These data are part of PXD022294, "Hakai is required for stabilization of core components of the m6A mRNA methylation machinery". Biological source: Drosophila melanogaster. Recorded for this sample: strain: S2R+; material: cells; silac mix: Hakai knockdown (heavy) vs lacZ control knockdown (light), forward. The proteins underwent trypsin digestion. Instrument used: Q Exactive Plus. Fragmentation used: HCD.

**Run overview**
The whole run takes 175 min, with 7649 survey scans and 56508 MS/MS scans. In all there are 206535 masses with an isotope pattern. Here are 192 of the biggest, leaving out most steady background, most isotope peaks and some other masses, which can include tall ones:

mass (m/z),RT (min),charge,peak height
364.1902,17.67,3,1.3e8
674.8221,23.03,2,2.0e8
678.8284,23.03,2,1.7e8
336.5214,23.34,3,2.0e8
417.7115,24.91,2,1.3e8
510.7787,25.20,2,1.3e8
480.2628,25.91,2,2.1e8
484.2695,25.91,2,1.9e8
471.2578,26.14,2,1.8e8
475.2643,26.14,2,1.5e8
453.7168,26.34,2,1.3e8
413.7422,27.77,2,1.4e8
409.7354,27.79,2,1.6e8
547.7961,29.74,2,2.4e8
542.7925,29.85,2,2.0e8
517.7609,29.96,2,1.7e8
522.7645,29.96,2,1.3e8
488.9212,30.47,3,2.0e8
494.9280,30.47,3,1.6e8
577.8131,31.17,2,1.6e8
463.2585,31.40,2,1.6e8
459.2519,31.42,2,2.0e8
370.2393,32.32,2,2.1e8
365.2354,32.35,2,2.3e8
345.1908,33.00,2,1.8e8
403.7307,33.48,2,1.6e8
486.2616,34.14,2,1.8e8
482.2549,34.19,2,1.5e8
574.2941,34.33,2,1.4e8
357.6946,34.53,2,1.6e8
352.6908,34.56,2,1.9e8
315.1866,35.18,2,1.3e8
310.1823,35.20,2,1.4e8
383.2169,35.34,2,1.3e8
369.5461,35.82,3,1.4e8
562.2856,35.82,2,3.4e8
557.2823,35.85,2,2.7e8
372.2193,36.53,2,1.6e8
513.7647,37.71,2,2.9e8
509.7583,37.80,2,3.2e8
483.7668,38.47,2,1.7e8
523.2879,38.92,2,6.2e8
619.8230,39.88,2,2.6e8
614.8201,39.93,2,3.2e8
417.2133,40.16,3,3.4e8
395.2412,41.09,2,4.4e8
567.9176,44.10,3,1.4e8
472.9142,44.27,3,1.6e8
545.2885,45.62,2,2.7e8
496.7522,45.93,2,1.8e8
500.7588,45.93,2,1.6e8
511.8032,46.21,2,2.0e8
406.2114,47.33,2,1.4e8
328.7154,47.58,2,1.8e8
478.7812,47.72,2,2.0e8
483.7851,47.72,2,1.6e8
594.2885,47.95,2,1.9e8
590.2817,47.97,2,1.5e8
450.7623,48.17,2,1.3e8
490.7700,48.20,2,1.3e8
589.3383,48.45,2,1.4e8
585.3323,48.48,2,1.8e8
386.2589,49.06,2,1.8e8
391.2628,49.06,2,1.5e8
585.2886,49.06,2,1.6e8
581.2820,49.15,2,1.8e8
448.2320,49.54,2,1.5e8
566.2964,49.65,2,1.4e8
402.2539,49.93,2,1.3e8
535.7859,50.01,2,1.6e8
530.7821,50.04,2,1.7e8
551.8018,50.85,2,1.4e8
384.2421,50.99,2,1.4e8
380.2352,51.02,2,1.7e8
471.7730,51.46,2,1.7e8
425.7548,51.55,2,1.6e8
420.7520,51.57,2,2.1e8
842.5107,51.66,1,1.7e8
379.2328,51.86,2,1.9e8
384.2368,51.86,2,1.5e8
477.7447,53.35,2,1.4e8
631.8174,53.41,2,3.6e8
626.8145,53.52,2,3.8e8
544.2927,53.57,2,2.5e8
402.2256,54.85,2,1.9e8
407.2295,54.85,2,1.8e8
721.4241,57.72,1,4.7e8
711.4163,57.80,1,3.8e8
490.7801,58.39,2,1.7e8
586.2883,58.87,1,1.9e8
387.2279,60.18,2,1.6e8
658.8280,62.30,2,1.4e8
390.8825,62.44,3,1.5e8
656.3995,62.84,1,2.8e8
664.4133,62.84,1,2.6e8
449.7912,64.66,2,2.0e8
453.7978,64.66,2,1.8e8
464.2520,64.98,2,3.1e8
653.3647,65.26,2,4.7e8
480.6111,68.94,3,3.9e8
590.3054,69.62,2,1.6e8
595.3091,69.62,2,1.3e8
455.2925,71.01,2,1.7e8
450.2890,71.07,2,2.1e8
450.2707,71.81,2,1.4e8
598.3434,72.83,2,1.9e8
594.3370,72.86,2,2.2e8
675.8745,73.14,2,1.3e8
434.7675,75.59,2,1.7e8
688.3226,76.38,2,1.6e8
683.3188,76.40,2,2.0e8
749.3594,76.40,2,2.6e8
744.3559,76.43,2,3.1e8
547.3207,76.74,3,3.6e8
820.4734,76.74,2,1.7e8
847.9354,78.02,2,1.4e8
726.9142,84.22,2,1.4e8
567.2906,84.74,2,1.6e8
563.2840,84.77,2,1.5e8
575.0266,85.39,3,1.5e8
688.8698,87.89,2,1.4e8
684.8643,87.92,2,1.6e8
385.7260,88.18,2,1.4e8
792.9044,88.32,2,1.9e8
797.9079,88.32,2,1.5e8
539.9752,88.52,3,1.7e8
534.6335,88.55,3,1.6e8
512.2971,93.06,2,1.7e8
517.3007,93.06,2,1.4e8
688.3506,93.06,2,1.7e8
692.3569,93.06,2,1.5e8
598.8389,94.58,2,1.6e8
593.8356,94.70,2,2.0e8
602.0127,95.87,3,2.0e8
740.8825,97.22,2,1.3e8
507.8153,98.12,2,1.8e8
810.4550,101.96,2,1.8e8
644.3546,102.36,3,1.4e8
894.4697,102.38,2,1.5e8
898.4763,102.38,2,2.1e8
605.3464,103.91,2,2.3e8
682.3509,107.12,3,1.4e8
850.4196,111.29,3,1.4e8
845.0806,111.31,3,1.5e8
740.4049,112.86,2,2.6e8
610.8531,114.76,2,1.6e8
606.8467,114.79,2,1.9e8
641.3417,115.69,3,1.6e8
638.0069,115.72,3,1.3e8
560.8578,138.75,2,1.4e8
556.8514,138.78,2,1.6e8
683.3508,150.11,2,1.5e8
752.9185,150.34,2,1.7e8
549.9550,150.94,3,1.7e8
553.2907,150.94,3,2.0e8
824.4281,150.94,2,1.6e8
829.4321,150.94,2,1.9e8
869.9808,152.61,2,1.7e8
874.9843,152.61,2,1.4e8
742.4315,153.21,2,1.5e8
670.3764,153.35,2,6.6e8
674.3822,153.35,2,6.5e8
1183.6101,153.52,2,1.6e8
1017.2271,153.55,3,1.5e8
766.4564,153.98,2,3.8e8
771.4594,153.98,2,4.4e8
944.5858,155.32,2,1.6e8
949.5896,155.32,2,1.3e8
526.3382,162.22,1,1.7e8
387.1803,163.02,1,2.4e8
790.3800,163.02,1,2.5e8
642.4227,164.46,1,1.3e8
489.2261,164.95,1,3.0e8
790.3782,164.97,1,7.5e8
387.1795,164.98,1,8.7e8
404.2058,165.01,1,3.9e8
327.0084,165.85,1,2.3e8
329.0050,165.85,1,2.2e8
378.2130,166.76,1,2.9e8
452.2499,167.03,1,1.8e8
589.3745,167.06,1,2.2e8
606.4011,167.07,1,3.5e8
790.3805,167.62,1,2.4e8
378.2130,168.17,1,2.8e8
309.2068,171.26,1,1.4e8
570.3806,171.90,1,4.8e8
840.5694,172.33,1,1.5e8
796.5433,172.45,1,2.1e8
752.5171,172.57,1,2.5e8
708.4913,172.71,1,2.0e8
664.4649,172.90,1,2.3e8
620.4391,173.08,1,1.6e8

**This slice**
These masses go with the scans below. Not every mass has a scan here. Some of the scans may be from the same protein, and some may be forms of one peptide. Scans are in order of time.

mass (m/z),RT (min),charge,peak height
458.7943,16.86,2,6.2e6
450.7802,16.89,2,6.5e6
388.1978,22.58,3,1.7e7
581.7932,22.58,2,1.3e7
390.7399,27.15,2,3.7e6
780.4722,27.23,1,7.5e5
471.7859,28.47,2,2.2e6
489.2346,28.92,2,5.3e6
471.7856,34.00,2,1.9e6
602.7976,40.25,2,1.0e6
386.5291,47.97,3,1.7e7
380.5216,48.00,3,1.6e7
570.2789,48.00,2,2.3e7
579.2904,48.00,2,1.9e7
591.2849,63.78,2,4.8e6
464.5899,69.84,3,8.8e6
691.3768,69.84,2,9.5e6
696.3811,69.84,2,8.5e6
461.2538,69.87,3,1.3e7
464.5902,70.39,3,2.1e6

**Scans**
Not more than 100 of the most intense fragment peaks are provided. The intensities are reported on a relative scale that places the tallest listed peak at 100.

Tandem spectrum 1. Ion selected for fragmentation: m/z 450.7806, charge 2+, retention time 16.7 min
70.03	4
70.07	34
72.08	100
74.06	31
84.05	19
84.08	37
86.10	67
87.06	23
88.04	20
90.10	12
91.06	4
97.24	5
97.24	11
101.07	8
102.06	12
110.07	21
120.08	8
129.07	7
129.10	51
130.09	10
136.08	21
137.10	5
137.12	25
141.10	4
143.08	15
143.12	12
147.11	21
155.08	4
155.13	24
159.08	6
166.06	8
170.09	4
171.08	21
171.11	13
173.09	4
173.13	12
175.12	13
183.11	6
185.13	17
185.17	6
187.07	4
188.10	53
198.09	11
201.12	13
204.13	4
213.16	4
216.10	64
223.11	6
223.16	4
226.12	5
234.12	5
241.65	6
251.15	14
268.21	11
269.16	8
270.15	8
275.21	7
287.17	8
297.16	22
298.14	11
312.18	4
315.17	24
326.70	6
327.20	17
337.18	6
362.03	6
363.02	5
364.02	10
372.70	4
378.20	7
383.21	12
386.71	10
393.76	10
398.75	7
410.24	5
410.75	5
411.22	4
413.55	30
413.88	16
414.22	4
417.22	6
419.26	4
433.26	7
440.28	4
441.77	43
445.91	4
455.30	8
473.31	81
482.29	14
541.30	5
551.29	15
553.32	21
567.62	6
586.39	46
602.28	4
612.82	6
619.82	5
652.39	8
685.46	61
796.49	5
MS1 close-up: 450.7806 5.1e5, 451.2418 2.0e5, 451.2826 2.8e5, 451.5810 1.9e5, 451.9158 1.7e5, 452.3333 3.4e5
Best candidate: NTVIPTKK
Match confidence: 0.99
Not ruled out: none close
Protein: Endoplasmic reticulum chaperone BiP (Hsc70-3, P29844)
Annotation: immonium P at 70.07 | immonium V at 72.08 | immonium T at 74.06 | immonium K-NH3 at 84.08 | immonium L/I at 86.10 | a1 at 87.06 | y1-H2O at 129.10 | y1-NH3 at 130.09 | y1 at 147.11 | int(TV-CO) at 173.13 | int(TV-H2O) at 183.11 | int(VI-CO) at 185.17 | a2 at 188.10 | b2-H2O at 198.09 | int(TV) at 201.12 | int(VI) at 213.16 | b2 at 216.10 | y2 at 275.21 | a3 at 287.17 | b3-H2O at 297.16 | b3-NH3 at 298.14 | b3 at 315.17 | int(PTK) at 327.20 | y7++ at 393.76 | b4-H2O at 410.24 | b4-NH3 at 411.22 | int(IPTK) at 440.28 | precursor-H2O++ at 441.77 | y4-H2O at 455.30 | y4 at 473.31 | y5 at 586.39 | y6 at 685.46

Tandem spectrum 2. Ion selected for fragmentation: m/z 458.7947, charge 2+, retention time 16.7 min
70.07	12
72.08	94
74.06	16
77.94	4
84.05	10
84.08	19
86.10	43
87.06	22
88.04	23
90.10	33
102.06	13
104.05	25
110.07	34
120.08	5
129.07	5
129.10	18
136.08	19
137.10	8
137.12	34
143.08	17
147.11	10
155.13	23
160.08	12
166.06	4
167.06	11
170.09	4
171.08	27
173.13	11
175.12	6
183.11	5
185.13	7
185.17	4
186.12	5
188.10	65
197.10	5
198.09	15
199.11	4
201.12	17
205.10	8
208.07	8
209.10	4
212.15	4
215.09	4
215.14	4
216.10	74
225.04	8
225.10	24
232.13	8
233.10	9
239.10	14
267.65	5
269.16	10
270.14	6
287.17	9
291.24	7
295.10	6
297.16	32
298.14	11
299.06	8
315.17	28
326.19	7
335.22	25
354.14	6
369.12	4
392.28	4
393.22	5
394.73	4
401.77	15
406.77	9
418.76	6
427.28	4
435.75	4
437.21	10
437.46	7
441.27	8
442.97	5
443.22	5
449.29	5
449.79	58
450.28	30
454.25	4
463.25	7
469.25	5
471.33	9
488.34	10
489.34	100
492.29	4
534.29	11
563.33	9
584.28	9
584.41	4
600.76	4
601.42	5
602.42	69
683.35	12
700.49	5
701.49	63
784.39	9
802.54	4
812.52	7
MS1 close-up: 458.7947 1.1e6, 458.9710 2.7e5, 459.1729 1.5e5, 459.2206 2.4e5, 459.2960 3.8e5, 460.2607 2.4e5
Against scan 1, the neutral mass is about 16.03 Da heavier. The peaks in common include that scan's b2 and b3. Moved by the same mass, divided by the ion's charge: scan 1's y2 to 291.24, y4 to 489.34, y5 to 602.42, y6 to 701.49, y7++ to 401.77.
Best candidate: NTVIPTK(+8.01)K(+8.01)
Match confidence: 0.99
Not ruled out: none close
Protein: Endoplasmic reticulum chaperone BiP (Hsc70-3, P29844)
Annotation: immonium P at 70.07 | immonium V at 72.08 | immonium T at 74.06 | immonium L/I at 86.10 | a1 at 87.06 | y1-H2O at 137.12 | y1 at 155.13 | int(TV-CO) at 173.13 | int(TV-H2O) at 183.11 | a2 at 188.10 | b2-H2O at 198.09 | int(PT) at 199.11 | int(TV) at 201.12 | b2 at 216.10 | a3 at 287.17 | y2 at 291.24 | b3-H2O at 297.16 | b3-NH3 at 298.14 | b3 at 315.17 | int(PTK(+8.01)) at 335.22 | y3 at 392.28 | y7++ at 401.77 | precursor-H2O++ at 449.79 | precursor-NH3++ at 450.28 | y4-H2O at 471.33 | y4 at 489.34 | y5-H2O at 584.41 | y5 at 602.42 | y6 at 701.49 | y7 at 802.54

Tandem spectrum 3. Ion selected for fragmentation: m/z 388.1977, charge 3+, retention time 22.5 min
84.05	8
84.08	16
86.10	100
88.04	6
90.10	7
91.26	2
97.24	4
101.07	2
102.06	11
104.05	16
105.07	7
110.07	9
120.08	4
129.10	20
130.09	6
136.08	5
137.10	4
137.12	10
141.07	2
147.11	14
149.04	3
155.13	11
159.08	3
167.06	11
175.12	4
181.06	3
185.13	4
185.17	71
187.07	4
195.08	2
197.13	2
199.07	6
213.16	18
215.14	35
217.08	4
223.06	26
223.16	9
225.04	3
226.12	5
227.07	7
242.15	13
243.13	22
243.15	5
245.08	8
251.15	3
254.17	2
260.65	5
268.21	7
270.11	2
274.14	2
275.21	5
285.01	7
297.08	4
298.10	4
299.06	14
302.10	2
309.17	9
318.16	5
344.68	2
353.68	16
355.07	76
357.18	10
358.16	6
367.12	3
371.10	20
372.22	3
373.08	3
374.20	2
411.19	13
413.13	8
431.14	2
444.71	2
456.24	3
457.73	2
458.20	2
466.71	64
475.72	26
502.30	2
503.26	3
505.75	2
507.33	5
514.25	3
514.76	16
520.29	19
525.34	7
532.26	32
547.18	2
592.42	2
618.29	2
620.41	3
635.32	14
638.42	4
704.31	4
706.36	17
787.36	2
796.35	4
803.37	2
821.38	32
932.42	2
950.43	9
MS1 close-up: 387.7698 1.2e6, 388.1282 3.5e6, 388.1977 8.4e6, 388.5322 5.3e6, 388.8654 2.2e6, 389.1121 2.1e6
Best candidate: VLEDADMNKK
Match confidence: 0.99
Not ruled out: none close
Protein: Endoplasmic reticulum chaperone BiP (Hsc70-3, P29844)
Annotation: immonium E-H2O at 84.05 | immonium K-NH3 at 84.08 | immonium L/I at 86.10 | immonium D at 88.04 | immonium E at 102.06 | immonium M at 104.05 | y1-H2O at 129.10 | y1-NH3 at 130.09 | y1 at 147.11 | int(DA-CO) at 159.08 | a2 at 185.17 | int(DA) at 187.07 | b2 at 213.16 | int(LE-CO) at 215.14 | int(ED-CO) at 217.08 | int(ED-H2O) at 227.07 | int(LE) at 243.13 | int(NK) at 243.15 | int(ED) at 245.08 | y4++ at 260.65 | y2 at 275.21 | int(DAD) at 302.10 | y5++ at 318.16 | y6-H2O++ at 344.68 | y6++ at 353.68 | int(LED) at 358.16 | y3-NH3 at 372.22 | y7++ at 411.19 | int(EDAD) at 431.14 | y8-H2O++ at 466.71 | y8++ at 475.72 | y4-NH3 at 503.26 | y4 at 520.29 | y9++ at 532.26 | y5-NH3 at 618.29 | y5 at 635.32 | y6 at 706.36 | y7-H2O at 803.37 | y7 at 821.38 | y8-H2O at 932.42 | y8 at 950.43

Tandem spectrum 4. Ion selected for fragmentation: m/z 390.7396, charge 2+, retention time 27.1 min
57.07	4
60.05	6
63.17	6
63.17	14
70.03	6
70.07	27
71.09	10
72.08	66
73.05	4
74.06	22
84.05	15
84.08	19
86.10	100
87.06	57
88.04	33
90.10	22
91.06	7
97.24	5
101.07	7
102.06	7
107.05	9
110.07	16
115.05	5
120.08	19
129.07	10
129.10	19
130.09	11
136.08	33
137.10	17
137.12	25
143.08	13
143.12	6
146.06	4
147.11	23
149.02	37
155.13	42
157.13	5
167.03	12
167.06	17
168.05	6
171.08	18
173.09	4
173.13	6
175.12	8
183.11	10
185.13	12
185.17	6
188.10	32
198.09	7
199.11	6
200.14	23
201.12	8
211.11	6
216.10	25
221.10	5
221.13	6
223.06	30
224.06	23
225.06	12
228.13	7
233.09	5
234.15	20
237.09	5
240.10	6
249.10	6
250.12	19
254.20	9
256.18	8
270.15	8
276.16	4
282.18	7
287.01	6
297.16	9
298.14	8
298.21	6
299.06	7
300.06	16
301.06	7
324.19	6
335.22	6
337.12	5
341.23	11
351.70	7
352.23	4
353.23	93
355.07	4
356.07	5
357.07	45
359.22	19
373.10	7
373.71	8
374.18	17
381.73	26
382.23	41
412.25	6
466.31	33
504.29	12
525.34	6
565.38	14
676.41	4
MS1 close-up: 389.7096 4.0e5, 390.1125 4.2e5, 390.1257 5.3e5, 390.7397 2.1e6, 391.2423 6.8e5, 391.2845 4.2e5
Against scan 2, this peptide measures about 136.11 Da lighter. Shared peaks include scan 2's b2 and y1. Shifted by that mass: that scan's y3 to 256.18 (y2 here), y4 to 353.23 (y3 here), y5 to 466.31 (y4 here), y6 to 565.38 (y5 here).
Best candidate: NTVIPTK(+8.01)
Match confidence: 0.99
Not ruled out: none close
Protein: Endoplasmic reticulum chaperone BiP (Hsc70-3, P29844)
Annotation: immonium P at 70.07 | immonium V at 72.08 | immonium T at 74.06 | immonium L/I at 86.10 | a1 at 87.06 | y1-H2O at 137.12 | y1 at 155.13 | a2 at 188.10 | b2-H2O at 198.09 | b2 at 216.10 | y2 at 256.18 | b3-H2O at 297.16 | b3-NH3 at 298.14 | y3-H2O at 335.22 | y3 at 353.23 | precursor-H2O++ at 381.73 | precursor-NH3++ at 382.23 | y4 at 466.31 | y5 at 565.38

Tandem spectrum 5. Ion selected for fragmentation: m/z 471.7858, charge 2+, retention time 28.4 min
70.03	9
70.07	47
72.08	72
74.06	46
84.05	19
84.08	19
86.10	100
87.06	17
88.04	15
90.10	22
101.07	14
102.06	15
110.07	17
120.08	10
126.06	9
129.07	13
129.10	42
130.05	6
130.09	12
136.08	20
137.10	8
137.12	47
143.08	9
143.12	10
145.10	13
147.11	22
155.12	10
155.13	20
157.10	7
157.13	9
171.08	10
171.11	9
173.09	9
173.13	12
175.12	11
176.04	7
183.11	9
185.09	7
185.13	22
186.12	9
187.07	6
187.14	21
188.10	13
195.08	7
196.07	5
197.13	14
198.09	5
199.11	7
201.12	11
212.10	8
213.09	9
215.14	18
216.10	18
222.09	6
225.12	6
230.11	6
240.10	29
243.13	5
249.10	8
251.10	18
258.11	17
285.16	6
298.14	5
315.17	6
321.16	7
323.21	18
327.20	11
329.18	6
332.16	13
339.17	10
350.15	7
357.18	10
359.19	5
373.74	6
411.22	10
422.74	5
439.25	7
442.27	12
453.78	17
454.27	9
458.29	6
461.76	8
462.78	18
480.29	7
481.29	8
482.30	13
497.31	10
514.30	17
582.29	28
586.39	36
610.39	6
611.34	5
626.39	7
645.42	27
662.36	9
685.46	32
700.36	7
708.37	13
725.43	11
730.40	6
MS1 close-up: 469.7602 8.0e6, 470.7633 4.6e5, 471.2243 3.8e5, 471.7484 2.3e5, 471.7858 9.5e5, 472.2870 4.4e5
Best candidate: not identified

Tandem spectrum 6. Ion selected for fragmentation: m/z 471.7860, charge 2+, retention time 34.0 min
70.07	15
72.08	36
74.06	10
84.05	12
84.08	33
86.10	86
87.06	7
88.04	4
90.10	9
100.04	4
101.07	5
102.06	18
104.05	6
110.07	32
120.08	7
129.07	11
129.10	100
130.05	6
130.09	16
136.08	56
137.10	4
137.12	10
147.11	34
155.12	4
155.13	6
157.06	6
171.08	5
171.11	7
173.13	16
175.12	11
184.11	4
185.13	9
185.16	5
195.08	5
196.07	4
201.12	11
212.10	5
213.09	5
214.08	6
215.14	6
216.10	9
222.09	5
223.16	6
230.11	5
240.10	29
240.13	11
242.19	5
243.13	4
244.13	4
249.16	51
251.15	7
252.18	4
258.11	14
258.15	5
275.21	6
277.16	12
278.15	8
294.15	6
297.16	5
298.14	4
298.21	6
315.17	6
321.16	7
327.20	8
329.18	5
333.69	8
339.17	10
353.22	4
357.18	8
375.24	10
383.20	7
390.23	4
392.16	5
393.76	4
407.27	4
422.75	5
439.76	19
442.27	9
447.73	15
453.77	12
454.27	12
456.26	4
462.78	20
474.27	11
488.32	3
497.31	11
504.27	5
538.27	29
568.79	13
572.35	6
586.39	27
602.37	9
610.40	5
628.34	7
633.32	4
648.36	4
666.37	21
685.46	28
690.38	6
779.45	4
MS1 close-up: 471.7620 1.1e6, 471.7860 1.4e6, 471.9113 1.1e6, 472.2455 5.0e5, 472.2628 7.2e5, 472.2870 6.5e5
Compared with scan 1, this peptide measures about 42.01 Da heavier. The peaks in common include that scan's y1, y2, y5, y6 and y7++. Shifted by that mass: that scan's b2 to 258.11, b3 to 357.18.
Best candidate: (+42.01)-NTVIPTKK
Match confidence: 0.85
Not ruled out: none close
Protein: Endoplasmic reticulum chaperone BiP (Hsc70-3, P29844)
Annotation: immonium P at 70.07 | immonium V at 72.08 | immonium T at 74.06 | immonium K-NH3 at 84.08 | immonium L/I at 86.10 | immonium N at 87.06 | a1 at 129.07 | y1-H2O at 129.10 | y1-NH3 at 130.09 | y1 at 147.11 | b1 at 157.06 | a2 at 230.11 | b2-H2O at 240.10 | b2 at 258.11 | y2 at 275.21 | int(PTK) at 327.20 | a3 at 329.18 | b3-H2O at 339.17 | b3 at 357.18 | y7++ at 393.76 | precursor-H2O++ at 462.78 | y5 at 586.39 | y6 at 685.46

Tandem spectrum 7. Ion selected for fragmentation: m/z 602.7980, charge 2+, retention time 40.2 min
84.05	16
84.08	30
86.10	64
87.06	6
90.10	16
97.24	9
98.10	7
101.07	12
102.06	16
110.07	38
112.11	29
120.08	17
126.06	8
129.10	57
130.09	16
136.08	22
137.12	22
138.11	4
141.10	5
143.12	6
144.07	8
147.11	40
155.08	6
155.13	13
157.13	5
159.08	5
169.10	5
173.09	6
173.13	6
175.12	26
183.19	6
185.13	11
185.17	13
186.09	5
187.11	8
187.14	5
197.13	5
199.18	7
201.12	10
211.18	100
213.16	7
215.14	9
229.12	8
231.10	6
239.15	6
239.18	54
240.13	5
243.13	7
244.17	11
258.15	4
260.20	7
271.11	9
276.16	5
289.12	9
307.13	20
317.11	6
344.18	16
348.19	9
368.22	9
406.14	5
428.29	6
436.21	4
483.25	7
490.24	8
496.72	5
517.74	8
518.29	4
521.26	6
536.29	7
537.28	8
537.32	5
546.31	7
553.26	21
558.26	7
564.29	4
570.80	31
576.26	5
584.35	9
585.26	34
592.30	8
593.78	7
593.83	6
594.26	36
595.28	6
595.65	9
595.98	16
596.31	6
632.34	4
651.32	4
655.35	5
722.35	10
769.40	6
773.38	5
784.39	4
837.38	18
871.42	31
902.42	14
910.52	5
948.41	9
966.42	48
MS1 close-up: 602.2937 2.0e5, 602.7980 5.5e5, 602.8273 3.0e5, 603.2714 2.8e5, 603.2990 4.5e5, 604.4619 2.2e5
Best candidate: (+26.02)-VLEDADM(+15.99)NKK
Match confidence: 0.30
Not ruled out: none close
Protein: Endoplasmic reticulum chaperone BiP (Hsc70-3, P29844), if the peptide is right
Annotation: immonium E-H2O at 84.05 | immonium K-NH3 at 84.08 | immonium L/I at 86.10 | immonium N at 87.06 | a1 at 98.10 | immonium E at 102.06 | y1-H2O at 129.10 | y1-NH3 at 130.09 | y1 at 147.11 | a2 at 211.18 | b2 at 239.18 | b3 at 368.22 | b4 at 483.25 | y4 at 536.29 | precursor-CH4SO++ at 570.80 | y5 at 651.32 | y6 at 722.35 | y7-CH4SO at 773.38 | y7 at 837.38 | y8-CH4SO at 902.42 | y8-H2O at 948.41 | y8 at 966.42

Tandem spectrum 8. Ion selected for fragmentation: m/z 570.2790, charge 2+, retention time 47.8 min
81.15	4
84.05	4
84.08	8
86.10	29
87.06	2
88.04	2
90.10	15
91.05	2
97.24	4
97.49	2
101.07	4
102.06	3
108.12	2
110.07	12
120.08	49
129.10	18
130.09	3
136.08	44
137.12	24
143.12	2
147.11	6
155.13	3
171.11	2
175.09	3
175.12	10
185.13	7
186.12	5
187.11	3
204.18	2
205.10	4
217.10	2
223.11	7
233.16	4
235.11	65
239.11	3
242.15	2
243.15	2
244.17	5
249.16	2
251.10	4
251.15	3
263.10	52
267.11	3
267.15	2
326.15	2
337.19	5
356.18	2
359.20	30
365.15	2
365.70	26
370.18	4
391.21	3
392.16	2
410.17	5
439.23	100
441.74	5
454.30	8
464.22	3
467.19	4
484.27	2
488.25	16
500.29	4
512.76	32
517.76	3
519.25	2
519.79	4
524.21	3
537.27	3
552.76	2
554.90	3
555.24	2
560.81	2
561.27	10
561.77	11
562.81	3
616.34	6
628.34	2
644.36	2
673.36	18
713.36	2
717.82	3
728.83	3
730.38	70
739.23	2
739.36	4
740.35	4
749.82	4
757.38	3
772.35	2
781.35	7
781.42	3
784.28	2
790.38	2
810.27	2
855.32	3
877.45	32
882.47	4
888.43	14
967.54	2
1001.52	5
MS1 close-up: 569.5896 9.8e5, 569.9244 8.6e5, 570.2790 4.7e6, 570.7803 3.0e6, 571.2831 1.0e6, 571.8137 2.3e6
Best candidate: DFFGGKEPSR
Match confidence: 0.99
Not ruled out: none close
Protein: Endoplasmic reticulum chaperone BiP (Hsc70-3, P29844)
Annotation: immonium E-H2O at 84.05 | immonium K-NH3 at 84.08 | a1 at 88.04 | immonium E at 102.06 | immonium F at 120.08 | y1 at 175.12 | int(GK) at 186.12 | int(FG) at 205.10 | a2 at 235.11 | int(GGK) at 243.15 | b2 at 263.10 | y6++ at 337.19 | y3 at 359.20 | y7++ at 365.70 | b3-H2O at 392.16 | b3 at 410.17 | y8++ at 439.23 | b4 at 467.19 | y4 at 488.25 | y9++ at 512.76 | b5 at 524.21 | precursor-H2O++ at 561.27 | precursor-NH3++ at 561.77 | y5 at 616.34 | y6 at 673.36 | y7-NH3 at 713.36 | y7 at 730.38 | b7 at 781.35 | y8 at 877.45

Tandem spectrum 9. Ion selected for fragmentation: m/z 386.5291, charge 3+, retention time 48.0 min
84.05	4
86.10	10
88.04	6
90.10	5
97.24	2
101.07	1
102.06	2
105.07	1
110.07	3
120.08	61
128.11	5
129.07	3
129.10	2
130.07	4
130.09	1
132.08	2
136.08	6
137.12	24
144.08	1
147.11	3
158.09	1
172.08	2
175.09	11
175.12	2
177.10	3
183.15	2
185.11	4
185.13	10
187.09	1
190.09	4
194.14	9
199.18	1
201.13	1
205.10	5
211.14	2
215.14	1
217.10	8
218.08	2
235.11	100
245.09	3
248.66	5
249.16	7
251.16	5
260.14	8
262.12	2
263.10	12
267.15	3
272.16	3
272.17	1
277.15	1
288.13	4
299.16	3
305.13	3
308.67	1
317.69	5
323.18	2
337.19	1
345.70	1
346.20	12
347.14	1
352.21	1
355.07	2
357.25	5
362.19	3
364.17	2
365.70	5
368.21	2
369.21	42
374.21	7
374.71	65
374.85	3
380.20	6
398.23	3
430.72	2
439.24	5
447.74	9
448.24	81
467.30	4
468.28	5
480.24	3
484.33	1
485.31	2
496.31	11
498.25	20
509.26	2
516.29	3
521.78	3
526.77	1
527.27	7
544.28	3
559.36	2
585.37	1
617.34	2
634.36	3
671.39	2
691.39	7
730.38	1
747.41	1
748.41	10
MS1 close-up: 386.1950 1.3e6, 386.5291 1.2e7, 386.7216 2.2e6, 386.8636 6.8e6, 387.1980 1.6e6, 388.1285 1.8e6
Against scan 8, the neutral mass is about 18.02 Da heavier. Shared peaks include scan 8's b2. Moved by the same mass, divided by the ion's charge: scan 8's y5 to 634.36, y6 to 691.39, y6++ to 346.20, y7 to 748.41, y7++ to 374.71.
Best candidate: DFFGGK(+8.01)EPSR(+10.01)
Match confidence: 0.99
Not ruled out: none close
Protein: Endoplasmic reticulum chaperone BiP (Hsc70-3, P29844)
Annotation: immonium E-H2O at 84.05 | a1 at 88.04 | immonium E at 102.06 | immonium F at 120.08 | int(FG-CO) at 177.10 | y3++ at 185.11 | y1 at 185.13 | int(GK(+8.01)) at 194.14 | int(FG) at 205.10 | a2 at 235.11 | b2-H2O at 245.09 | int(GGK(+8.01)) at 251.16 | int(FGG) at 262.12 | b2 at 263.10 | y2 at 272.16 | y8+++ at 299.16 | y5++ at 317.69 | int(GK(+8.01)E) at 323.18 | y6-H2O++ at 337.19 | y6++ at 346.20 | y7-H2O++ at 365.70 | y3 at 369.21 | y7++ at 374.71 | int(GGK(+8.01)E) at 380.20 | int(FGGK(+8.01)) at 398.23 | y8-H2O++ at 439.24 | y8++ at 448.24 | y4-H2O at 480.24 | y4 at 498.25 | y9++ at 521.78 | y5-NH3 at 617.34 | y5 at 634.36 | y6 at 691.39 | y7 at 748.41

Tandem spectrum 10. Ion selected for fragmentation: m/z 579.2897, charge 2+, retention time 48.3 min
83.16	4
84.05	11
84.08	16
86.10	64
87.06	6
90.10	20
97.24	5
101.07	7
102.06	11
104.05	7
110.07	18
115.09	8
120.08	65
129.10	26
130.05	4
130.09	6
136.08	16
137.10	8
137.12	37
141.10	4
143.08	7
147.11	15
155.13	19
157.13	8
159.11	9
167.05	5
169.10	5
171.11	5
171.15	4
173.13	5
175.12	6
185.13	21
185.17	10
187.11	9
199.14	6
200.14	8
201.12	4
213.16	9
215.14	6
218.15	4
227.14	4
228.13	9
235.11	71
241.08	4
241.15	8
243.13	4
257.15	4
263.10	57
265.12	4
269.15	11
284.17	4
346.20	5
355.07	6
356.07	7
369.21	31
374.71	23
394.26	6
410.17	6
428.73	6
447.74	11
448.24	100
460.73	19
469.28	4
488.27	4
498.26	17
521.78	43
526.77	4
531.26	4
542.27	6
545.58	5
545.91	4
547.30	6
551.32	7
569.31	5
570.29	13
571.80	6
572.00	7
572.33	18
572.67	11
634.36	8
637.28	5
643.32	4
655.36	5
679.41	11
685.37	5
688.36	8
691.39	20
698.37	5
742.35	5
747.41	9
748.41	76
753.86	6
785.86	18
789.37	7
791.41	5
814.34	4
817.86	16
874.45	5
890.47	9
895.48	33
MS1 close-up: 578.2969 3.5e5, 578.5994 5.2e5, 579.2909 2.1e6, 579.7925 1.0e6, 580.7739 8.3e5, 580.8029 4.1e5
The same neutral mass as scan 9, at another charge and at about the same time. The peaks in common include scan 9's y4, y5, y6, y6++, y7, y7++, y8++ and y9++.
Best candidate: DFFGGK(+8.01)EPSR(+10.01)
Match confidence: 0.99
Not ruled out: none close
Protein: Endoplasmic reticulum chaperone BiP (Hsc70-3, P29844)
Annotation: immonium E-H2O at 84.05 | immonium E at 102.06 | immonium F at 120.08 | y1 at 185.13 | a2 at 235.11 | b2 at 263.10 | y6++ at 346.20 | y3 at 369.21 | y7++ at 374.71 | b3 at 410.17 | y8++ at 448.24 | y4 at 498.26 | y9++ at 521.78 | precursor-H2O++ at 570.29 | y5 at 634.36 | y6 at 691.39 | y7 at 748.41 | b7 at 789.37 | y8 at 895.48

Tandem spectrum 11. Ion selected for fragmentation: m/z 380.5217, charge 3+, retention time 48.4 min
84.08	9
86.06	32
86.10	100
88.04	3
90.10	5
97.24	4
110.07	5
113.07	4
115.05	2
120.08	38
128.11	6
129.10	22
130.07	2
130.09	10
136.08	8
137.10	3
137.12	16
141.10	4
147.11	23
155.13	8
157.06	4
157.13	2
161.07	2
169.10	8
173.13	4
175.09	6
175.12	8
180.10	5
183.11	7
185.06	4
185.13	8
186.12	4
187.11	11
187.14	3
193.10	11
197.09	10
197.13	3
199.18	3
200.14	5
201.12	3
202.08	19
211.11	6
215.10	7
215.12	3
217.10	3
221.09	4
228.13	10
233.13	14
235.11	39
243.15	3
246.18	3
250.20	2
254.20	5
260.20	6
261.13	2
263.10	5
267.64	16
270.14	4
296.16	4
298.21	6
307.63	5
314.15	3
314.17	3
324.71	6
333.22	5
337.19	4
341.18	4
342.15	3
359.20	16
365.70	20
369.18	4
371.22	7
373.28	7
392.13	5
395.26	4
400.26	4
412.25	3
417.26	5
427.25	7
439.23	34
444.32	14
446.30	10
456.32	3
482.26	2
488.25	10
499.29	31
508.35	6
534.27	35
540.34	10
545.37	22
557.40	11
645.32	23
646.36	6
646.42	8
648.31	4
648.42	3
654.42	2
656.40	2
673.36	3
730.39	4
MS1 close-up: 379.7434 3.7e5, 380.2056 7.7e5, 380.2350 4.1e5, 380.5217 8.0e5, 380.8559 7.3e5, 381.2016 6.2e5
The same neutral mass as scan 8, in a different charge state. Recurring here: scan 8's y1, y3, y4, y6, y6++, y7, y7++ and y8++.
Best candidate: DFFGGKEPSR
Match confidence: 0.99
Not ruled out: none close
Protein: Endoplasmic reticulum chaperone BiP (Hsc70-3, P29844)
Annotation: immonium K-NH3 at 84.08 | a1 at 88.04 | immonium F at 120.08 | y1 at 175.12 | a2 at 235.11 | b2 at 263.10 | y6++ at 337.19 | y3 at 359.20 | y7++ at 365.70 | y8++ at 439.23 | y4 at 488.25 | y6 at 673.36 | y7 at 730.39
Looks chimeric with: SNIALIK, 2+, precursor 379.74. Ions: y1 at 147.11 | b2 at 202.08 | y2 at 260.20 | y3 at 373.28 | y4 at 444.32 | b5 at 499.29 | y5 at 557.40

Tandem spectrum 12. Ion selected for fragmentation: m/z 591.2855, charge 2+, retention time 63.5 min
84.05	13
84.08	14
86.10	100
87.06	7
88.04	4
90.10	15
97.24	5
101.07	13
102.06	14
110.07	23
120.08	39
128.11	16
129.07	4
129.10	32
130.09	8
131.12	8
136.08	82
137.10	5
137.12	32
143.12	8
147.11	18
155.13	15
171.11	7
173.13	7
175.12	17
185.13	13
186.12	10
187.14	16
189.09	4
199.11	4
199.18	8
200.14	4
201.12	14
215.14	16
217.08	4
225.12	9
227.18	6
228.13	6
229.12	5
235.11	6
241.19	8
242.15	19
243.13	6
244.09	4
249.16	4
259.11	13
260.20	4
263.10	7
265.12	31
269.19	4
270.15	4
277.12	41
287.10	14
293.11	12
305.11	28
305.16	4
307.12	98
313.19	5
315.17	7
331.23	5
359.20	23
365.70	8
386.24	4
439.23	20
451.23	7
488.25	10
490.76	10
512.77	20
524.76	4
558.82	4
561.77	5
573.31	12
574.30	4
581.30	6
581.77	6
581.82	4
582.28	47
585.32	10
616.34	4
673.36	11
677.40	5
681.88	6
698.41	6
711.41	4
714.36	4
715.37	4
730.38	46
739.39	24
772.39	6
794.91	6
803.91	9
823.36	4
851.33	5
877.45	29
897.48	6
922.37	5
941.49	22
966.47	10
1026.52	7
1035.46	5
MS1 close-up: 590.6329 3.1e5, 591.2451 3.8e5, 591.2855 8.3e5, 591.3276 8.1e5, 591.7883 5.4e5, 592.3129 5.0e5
Best candidate: (+42.01)-DFFGGKEPSR
Match confidence: 0.45
Not ruled out: none close
Protein: Endoplasmic reticulum chaperone BiP (Hsc70-3, P29844), if the peptide is right
Annotation: immonium E-H2O at 84.05 | immonium K-NH3 at 84.08 | immonium D at 88.04 | immonium E at 102.06 | immonium F at 120.08 | y1 at 175.12 | a2 at 277.12 | b2-H2O at 287.10 | b2 at 305.11 | int(GKE) at 315.17 | y3 at 359.20 | y7++ at 365.70 | y8++ at 439.23 | y4 at 488.25 | y9++ at 512.77 | precursor-H2O++ at 582.28 | y5 at 616.34 | y6 at 673.36 | y7 at 730.38 | b7 at 823.36 | y8 at 877.45

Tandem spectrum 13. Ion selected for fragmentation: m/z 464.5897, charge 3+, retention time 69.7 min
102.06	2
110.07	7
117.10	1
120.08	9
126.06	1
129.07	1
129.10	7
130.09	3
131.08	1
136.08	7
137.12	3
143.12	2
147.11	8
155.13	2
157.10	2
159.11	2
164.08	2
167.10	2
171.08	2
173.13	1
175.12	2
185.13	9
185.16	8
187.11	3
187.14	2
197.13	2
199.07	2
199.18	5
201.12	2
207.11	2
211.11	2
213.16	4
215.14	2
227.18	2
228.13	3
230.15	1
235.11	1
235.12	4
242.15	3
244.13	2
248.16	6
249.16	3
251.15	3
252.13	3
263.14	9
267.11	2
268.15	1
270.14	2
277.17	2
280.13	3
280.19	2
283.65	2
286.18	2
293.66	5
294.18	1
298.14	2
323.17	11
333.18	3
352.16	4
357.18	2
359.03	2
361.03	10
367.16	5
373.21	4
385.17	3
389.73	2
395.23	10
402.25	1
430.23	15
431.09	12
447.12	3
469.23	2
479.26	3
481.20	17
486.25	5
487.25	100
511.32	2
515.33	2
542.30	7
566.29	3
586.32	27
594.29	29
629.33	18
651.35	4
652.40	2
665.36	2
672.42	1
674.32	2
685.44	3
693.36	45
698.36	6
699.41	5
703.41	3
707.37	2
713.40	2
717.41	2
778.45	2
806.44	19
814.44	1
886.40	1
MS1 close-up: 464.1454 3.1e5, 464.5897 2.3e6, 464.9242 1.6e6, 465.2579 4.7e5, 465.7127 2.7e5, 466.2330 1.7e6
Best candidate: DVHEIVLVGGSTR(+10.01)
Match confidence: 0.99
Not ruled out: none close
Protein: Endoplasmic reticulum chaperone BiP (Hsc70-3, P29844)
Annotation: immonium E at 102.06 | immonium H at 110.07 | int(VG-CO) at 129.10 | int(VG) at 157.10 | y1 at 185.13 | int(IV-CO) at 185.16 | y3++ at 187.11 | int(IV) at 213.16 | y5-H2O++ at 235.12 | y5++ at 244.13 | int(HE) at 267.11 | y2 at 286.18 | y6++ at 293.66 | b3 at 352.16 | y3 at 373.21 | y4 at 430.23 | int(VHEI) at 479.26 | b4 at 481.20 | y5 at 487.25 | a5 at 566.29 | y6 at 586.32 | b5 at 594.29 | a6 at 665.36 | b6 at 693.36 | a7 at 778.45 | b7 at 806.44

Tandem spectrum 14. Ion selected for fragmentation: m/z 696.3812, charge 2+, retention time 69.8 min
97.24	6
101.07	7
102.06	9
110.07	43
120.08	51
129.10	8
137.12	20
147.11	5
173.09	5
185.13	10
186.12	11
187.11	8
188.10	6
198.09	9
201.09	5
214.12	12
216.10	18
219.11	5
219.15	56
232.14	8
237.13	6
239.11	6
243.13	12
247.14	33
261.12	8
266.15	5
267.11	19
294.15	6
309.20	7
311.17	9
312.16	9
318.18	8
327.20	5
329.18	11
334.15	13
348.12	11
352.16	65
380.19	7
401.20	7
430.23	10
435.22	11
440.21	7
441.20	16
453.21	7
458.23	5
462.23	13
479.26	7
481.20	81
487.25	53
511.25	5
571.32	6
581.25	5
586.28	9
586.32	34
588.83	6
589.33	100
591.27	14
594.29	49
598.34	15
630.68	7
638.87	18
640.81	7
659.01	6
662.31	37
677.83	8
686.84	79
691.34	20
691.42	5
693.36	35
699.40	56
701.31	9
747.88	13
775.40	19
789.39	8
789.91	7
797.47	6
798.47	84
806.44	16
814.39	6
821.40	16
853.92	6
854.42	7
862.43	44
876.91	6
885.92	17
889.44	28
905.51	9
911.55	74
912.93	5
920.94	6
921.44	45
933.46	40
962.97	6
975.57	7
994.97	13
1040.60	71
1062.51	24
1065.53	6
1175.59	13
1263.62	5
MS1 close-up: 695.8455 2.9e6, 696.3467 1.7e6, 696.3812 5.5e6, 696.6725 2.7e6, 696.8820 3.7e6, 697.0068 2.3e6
Same neutral mass as scan 13, at another charge and at about the same time. Shared peaks include that scan's b4, b5, b6, b7, y1, y4, y5 and y6.
Best candidate: DVHEIVLVGGSTR(+10.01)
Match confidence: 0.99
Not ruled out: none close
Protein: Endoplasmic reticulum chaperone BiP (Hsc70-3, P29844)
Annotation: immonium E at 102.06 | immonium H at 110.07 | y1 at 185.13 | a2 at 187.11 | int(VGG) at 214.12 | int(VH) at 237.13 | int(HE-CO) at 239.11 | int(EI) at 243.13 | int(HE) at 267.11 | int(LVGG) at 327.20 | b3-H2O at 334.15 | b3 at 352.16 | int(HEI) at 380.19 | y4 at 430.23 | a4 at 453.21 | int(VHEI) at 479.26 | b4 at 481.20 | y5 at 487.25 | y6 at 586.32 | y11++ at 589.33 | b5 at 594.29 | y12++ at 638.87 | b6 at 693.36 | y7 at 699.40 | y8 at 798.47 | b7 at 806.44 | b8 at 905.51 | y9 at 911.55 | y10 at 1040.60

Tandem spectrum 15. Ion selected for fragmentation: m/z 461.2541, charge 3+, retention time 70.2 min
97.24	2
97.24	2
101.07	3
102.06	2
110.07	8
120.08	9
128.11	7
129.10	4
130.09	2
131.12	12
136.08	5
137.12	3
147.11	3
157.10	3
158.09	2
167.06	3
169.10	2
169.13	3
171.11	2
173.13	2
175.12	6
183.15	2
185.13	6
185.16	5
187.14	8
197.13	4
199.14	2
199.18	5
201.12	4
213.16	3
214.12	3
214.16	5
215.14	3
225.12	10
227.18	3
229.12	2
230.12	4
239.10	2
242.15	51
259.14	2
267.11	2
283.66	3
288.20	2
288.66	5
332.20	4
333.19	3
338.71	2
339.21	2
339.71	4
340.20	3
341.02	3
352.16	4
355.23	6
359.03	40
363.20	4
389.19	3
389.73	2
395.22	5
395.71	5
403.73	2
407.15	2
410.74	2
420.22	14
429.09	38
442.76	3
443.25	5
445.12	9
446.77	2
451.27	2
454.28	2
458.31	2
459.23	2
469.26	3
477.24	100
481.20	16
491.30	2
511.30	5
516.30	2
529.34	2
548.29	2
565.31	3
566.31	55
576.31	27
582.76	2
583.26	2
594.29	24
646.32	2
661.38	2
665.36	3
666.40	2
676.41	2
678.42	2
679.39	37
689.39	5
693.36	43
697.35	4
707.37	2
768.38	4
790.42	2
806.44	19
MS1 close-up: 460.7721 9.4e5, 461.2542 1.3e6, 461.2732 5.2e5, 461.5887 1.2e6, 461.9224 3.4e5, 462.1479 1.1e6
Compared with scan 13, the neutral mass is about 10.01 Da lighter. Recurring here: scan 13's b3, b4, b5, b6 and b7. Shifted by that mass: scan 13's y1 to 175.12, y3 to 363.20, y4 to 420.22, y5 to 477.24, y6 to 576.31.
Best candidate: DVHEIVLVGGSTR
Match confidence: 0.99
Not ruled out: none close
Protein: Endoplasmic reticulum chaperone BiP (Hsc70-3, P29844)
Annotation: immonium E at 102.06 | immonium H at 110.07 | y1-NH3 at 158.09 | y1 at 175.12 | int(VGG) at 214.12 | y5-H2O++ at 230.12 | y2-NH3 at 259.14 | y6++ at 288.66 | b3 at 352.16 | y3 at 363.20 | b7++ at 403.73 | y4 at 420.22 | y9-NH3++ at 442.76 | y5-H2O at 459.23 | y5 at 477.24 | b4 at 481.20 | y6 at 576.31 | b5 at 594.29 | a6 at 665.36 | y7 at 689.39 | b6 at 693.36 | b7 at 806.44

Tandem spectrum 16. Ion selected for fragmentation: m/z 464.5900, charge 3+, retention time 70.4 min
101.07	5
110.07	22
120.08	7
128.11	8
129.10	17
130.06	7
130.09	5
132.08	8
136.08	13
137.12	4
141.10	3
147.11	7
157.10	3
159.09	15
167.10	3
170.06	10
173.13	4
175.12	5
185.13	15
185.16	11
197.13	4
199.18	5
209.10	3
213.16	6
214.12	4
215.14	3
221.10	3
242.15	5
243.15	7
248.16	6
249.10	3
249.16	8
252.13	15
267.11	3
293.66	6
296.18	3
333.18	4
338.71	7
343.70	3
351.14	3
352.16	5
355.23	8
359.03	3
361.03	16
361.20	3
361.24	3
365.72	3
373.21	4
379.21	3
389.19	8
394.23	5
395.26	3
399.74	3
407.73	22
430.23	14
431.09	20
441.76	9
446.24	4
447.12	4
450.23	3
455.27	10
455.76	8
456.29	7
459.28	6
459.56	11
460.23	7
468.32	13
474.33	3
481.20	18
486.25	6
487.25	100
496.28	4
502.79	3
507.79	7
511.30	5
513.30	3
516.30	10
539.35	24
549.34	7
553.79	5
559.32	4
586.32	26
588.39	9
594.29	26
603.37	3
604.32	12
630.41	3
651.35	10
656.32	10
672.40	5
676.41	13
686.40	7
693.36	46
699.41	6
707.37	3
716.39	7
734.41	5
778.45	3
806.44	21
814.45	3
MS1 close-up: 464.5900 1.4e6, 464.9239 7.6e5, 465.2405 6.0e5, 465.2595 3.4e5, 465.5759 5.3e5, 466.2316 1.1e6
The same neutral mass as scan 14, at another charge. Recurring here: that scan's b5, b6, b7, y1, y4, y5, y6 and y7.
Best candidate: DVHEIVLVGGSTR(+10.01)
Match confidence: 0.99
Not ruled out: none close
Protein: Endoplasmic reticulum chaperone BiP (Hsc70-3, P29844)
Annotation: immonium H at 110.07 | y1 at 185.13 | int(VGG) at 214.12 | y6++ at 293.66 | b3 at 352.16 | y3 at 373.21 | y8++ at 399.74 | y4 at 430.23 | b4 at 481.20 | y5 at 487.25 | b11++ at 553.79 | y6 at 586.32 | b5 at 594.29 | b12++ at 604.32 | b6 at 693.36 | y7 at 699.41 | a7 at 778.45 | b7 at 806.44

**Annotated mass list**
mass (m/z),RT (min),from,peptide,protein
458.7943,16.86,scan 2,NTVIPTK(+8.01)K(+8.01),Hsc70-3
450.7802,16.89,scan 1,NTVIPTKK,Hsc70-3
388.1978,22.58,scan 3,VLEDADMNKK,Hsc70-3
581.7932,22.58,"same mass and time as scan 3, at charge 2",VLEDADMNKK,Hsc70-3
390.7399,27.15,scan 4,NTVIPTK(+8.01),Hsc70-3
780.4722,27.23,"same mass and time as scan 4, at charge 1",NTVIPTK(+8.01),Hsc70-3
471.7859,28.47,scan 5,unlabelled,-
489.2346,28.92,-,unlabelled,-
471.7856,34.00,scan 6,(+42.01)-NTVIPTKK,Hsc70-3
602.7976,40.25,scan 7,(+26.02)-VLEDADM(+15.99)NKK (only a guess),"Hsc70-3, if the peptide is right"
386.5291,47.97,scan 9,DFFGGK(+8.01)EPSR(+10.01),Hsc70-3
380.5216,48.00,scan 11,DFFGGKEPSR,Hsc70-3
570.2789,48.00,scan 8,DFFGGKEPSR,Hsc70-3
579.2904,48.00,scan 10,DFFGGK(+8.01)EPSR(+10.01),Hsc70-3
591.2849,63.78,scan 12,(+42.01)-DFFGGKEPSR (only a guess),"Hsc70-3, if the peptide is right"
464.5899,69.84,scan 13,DVHEIVLVGGSTR(+10.01),Hsc70-3
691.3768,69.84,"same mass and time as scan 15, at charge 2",DVHEIVLVGGSTR,Hsc70-3
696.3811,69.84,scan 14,DVHEIVLVGGSTR(+10.01),Hsc70-3
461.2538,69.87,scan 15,DVHEIVLVGGSTR,Hsc70-3
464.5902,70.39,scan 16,DVHEIVLVGGSTR(+10.01),Hsc70-3

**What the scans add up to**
- Scans 1, 2, 3, 4, 6, 8, 9, 10, 11, 13, 14, 15 and 16: 5 peptides of Endoplasmic reticulum chaperone BiP (Hsc70-3, P29844). These scans cover residues 345-367, 377-386 and 440-447 of its 656 residues. Scans 7 and 12 may belong here too.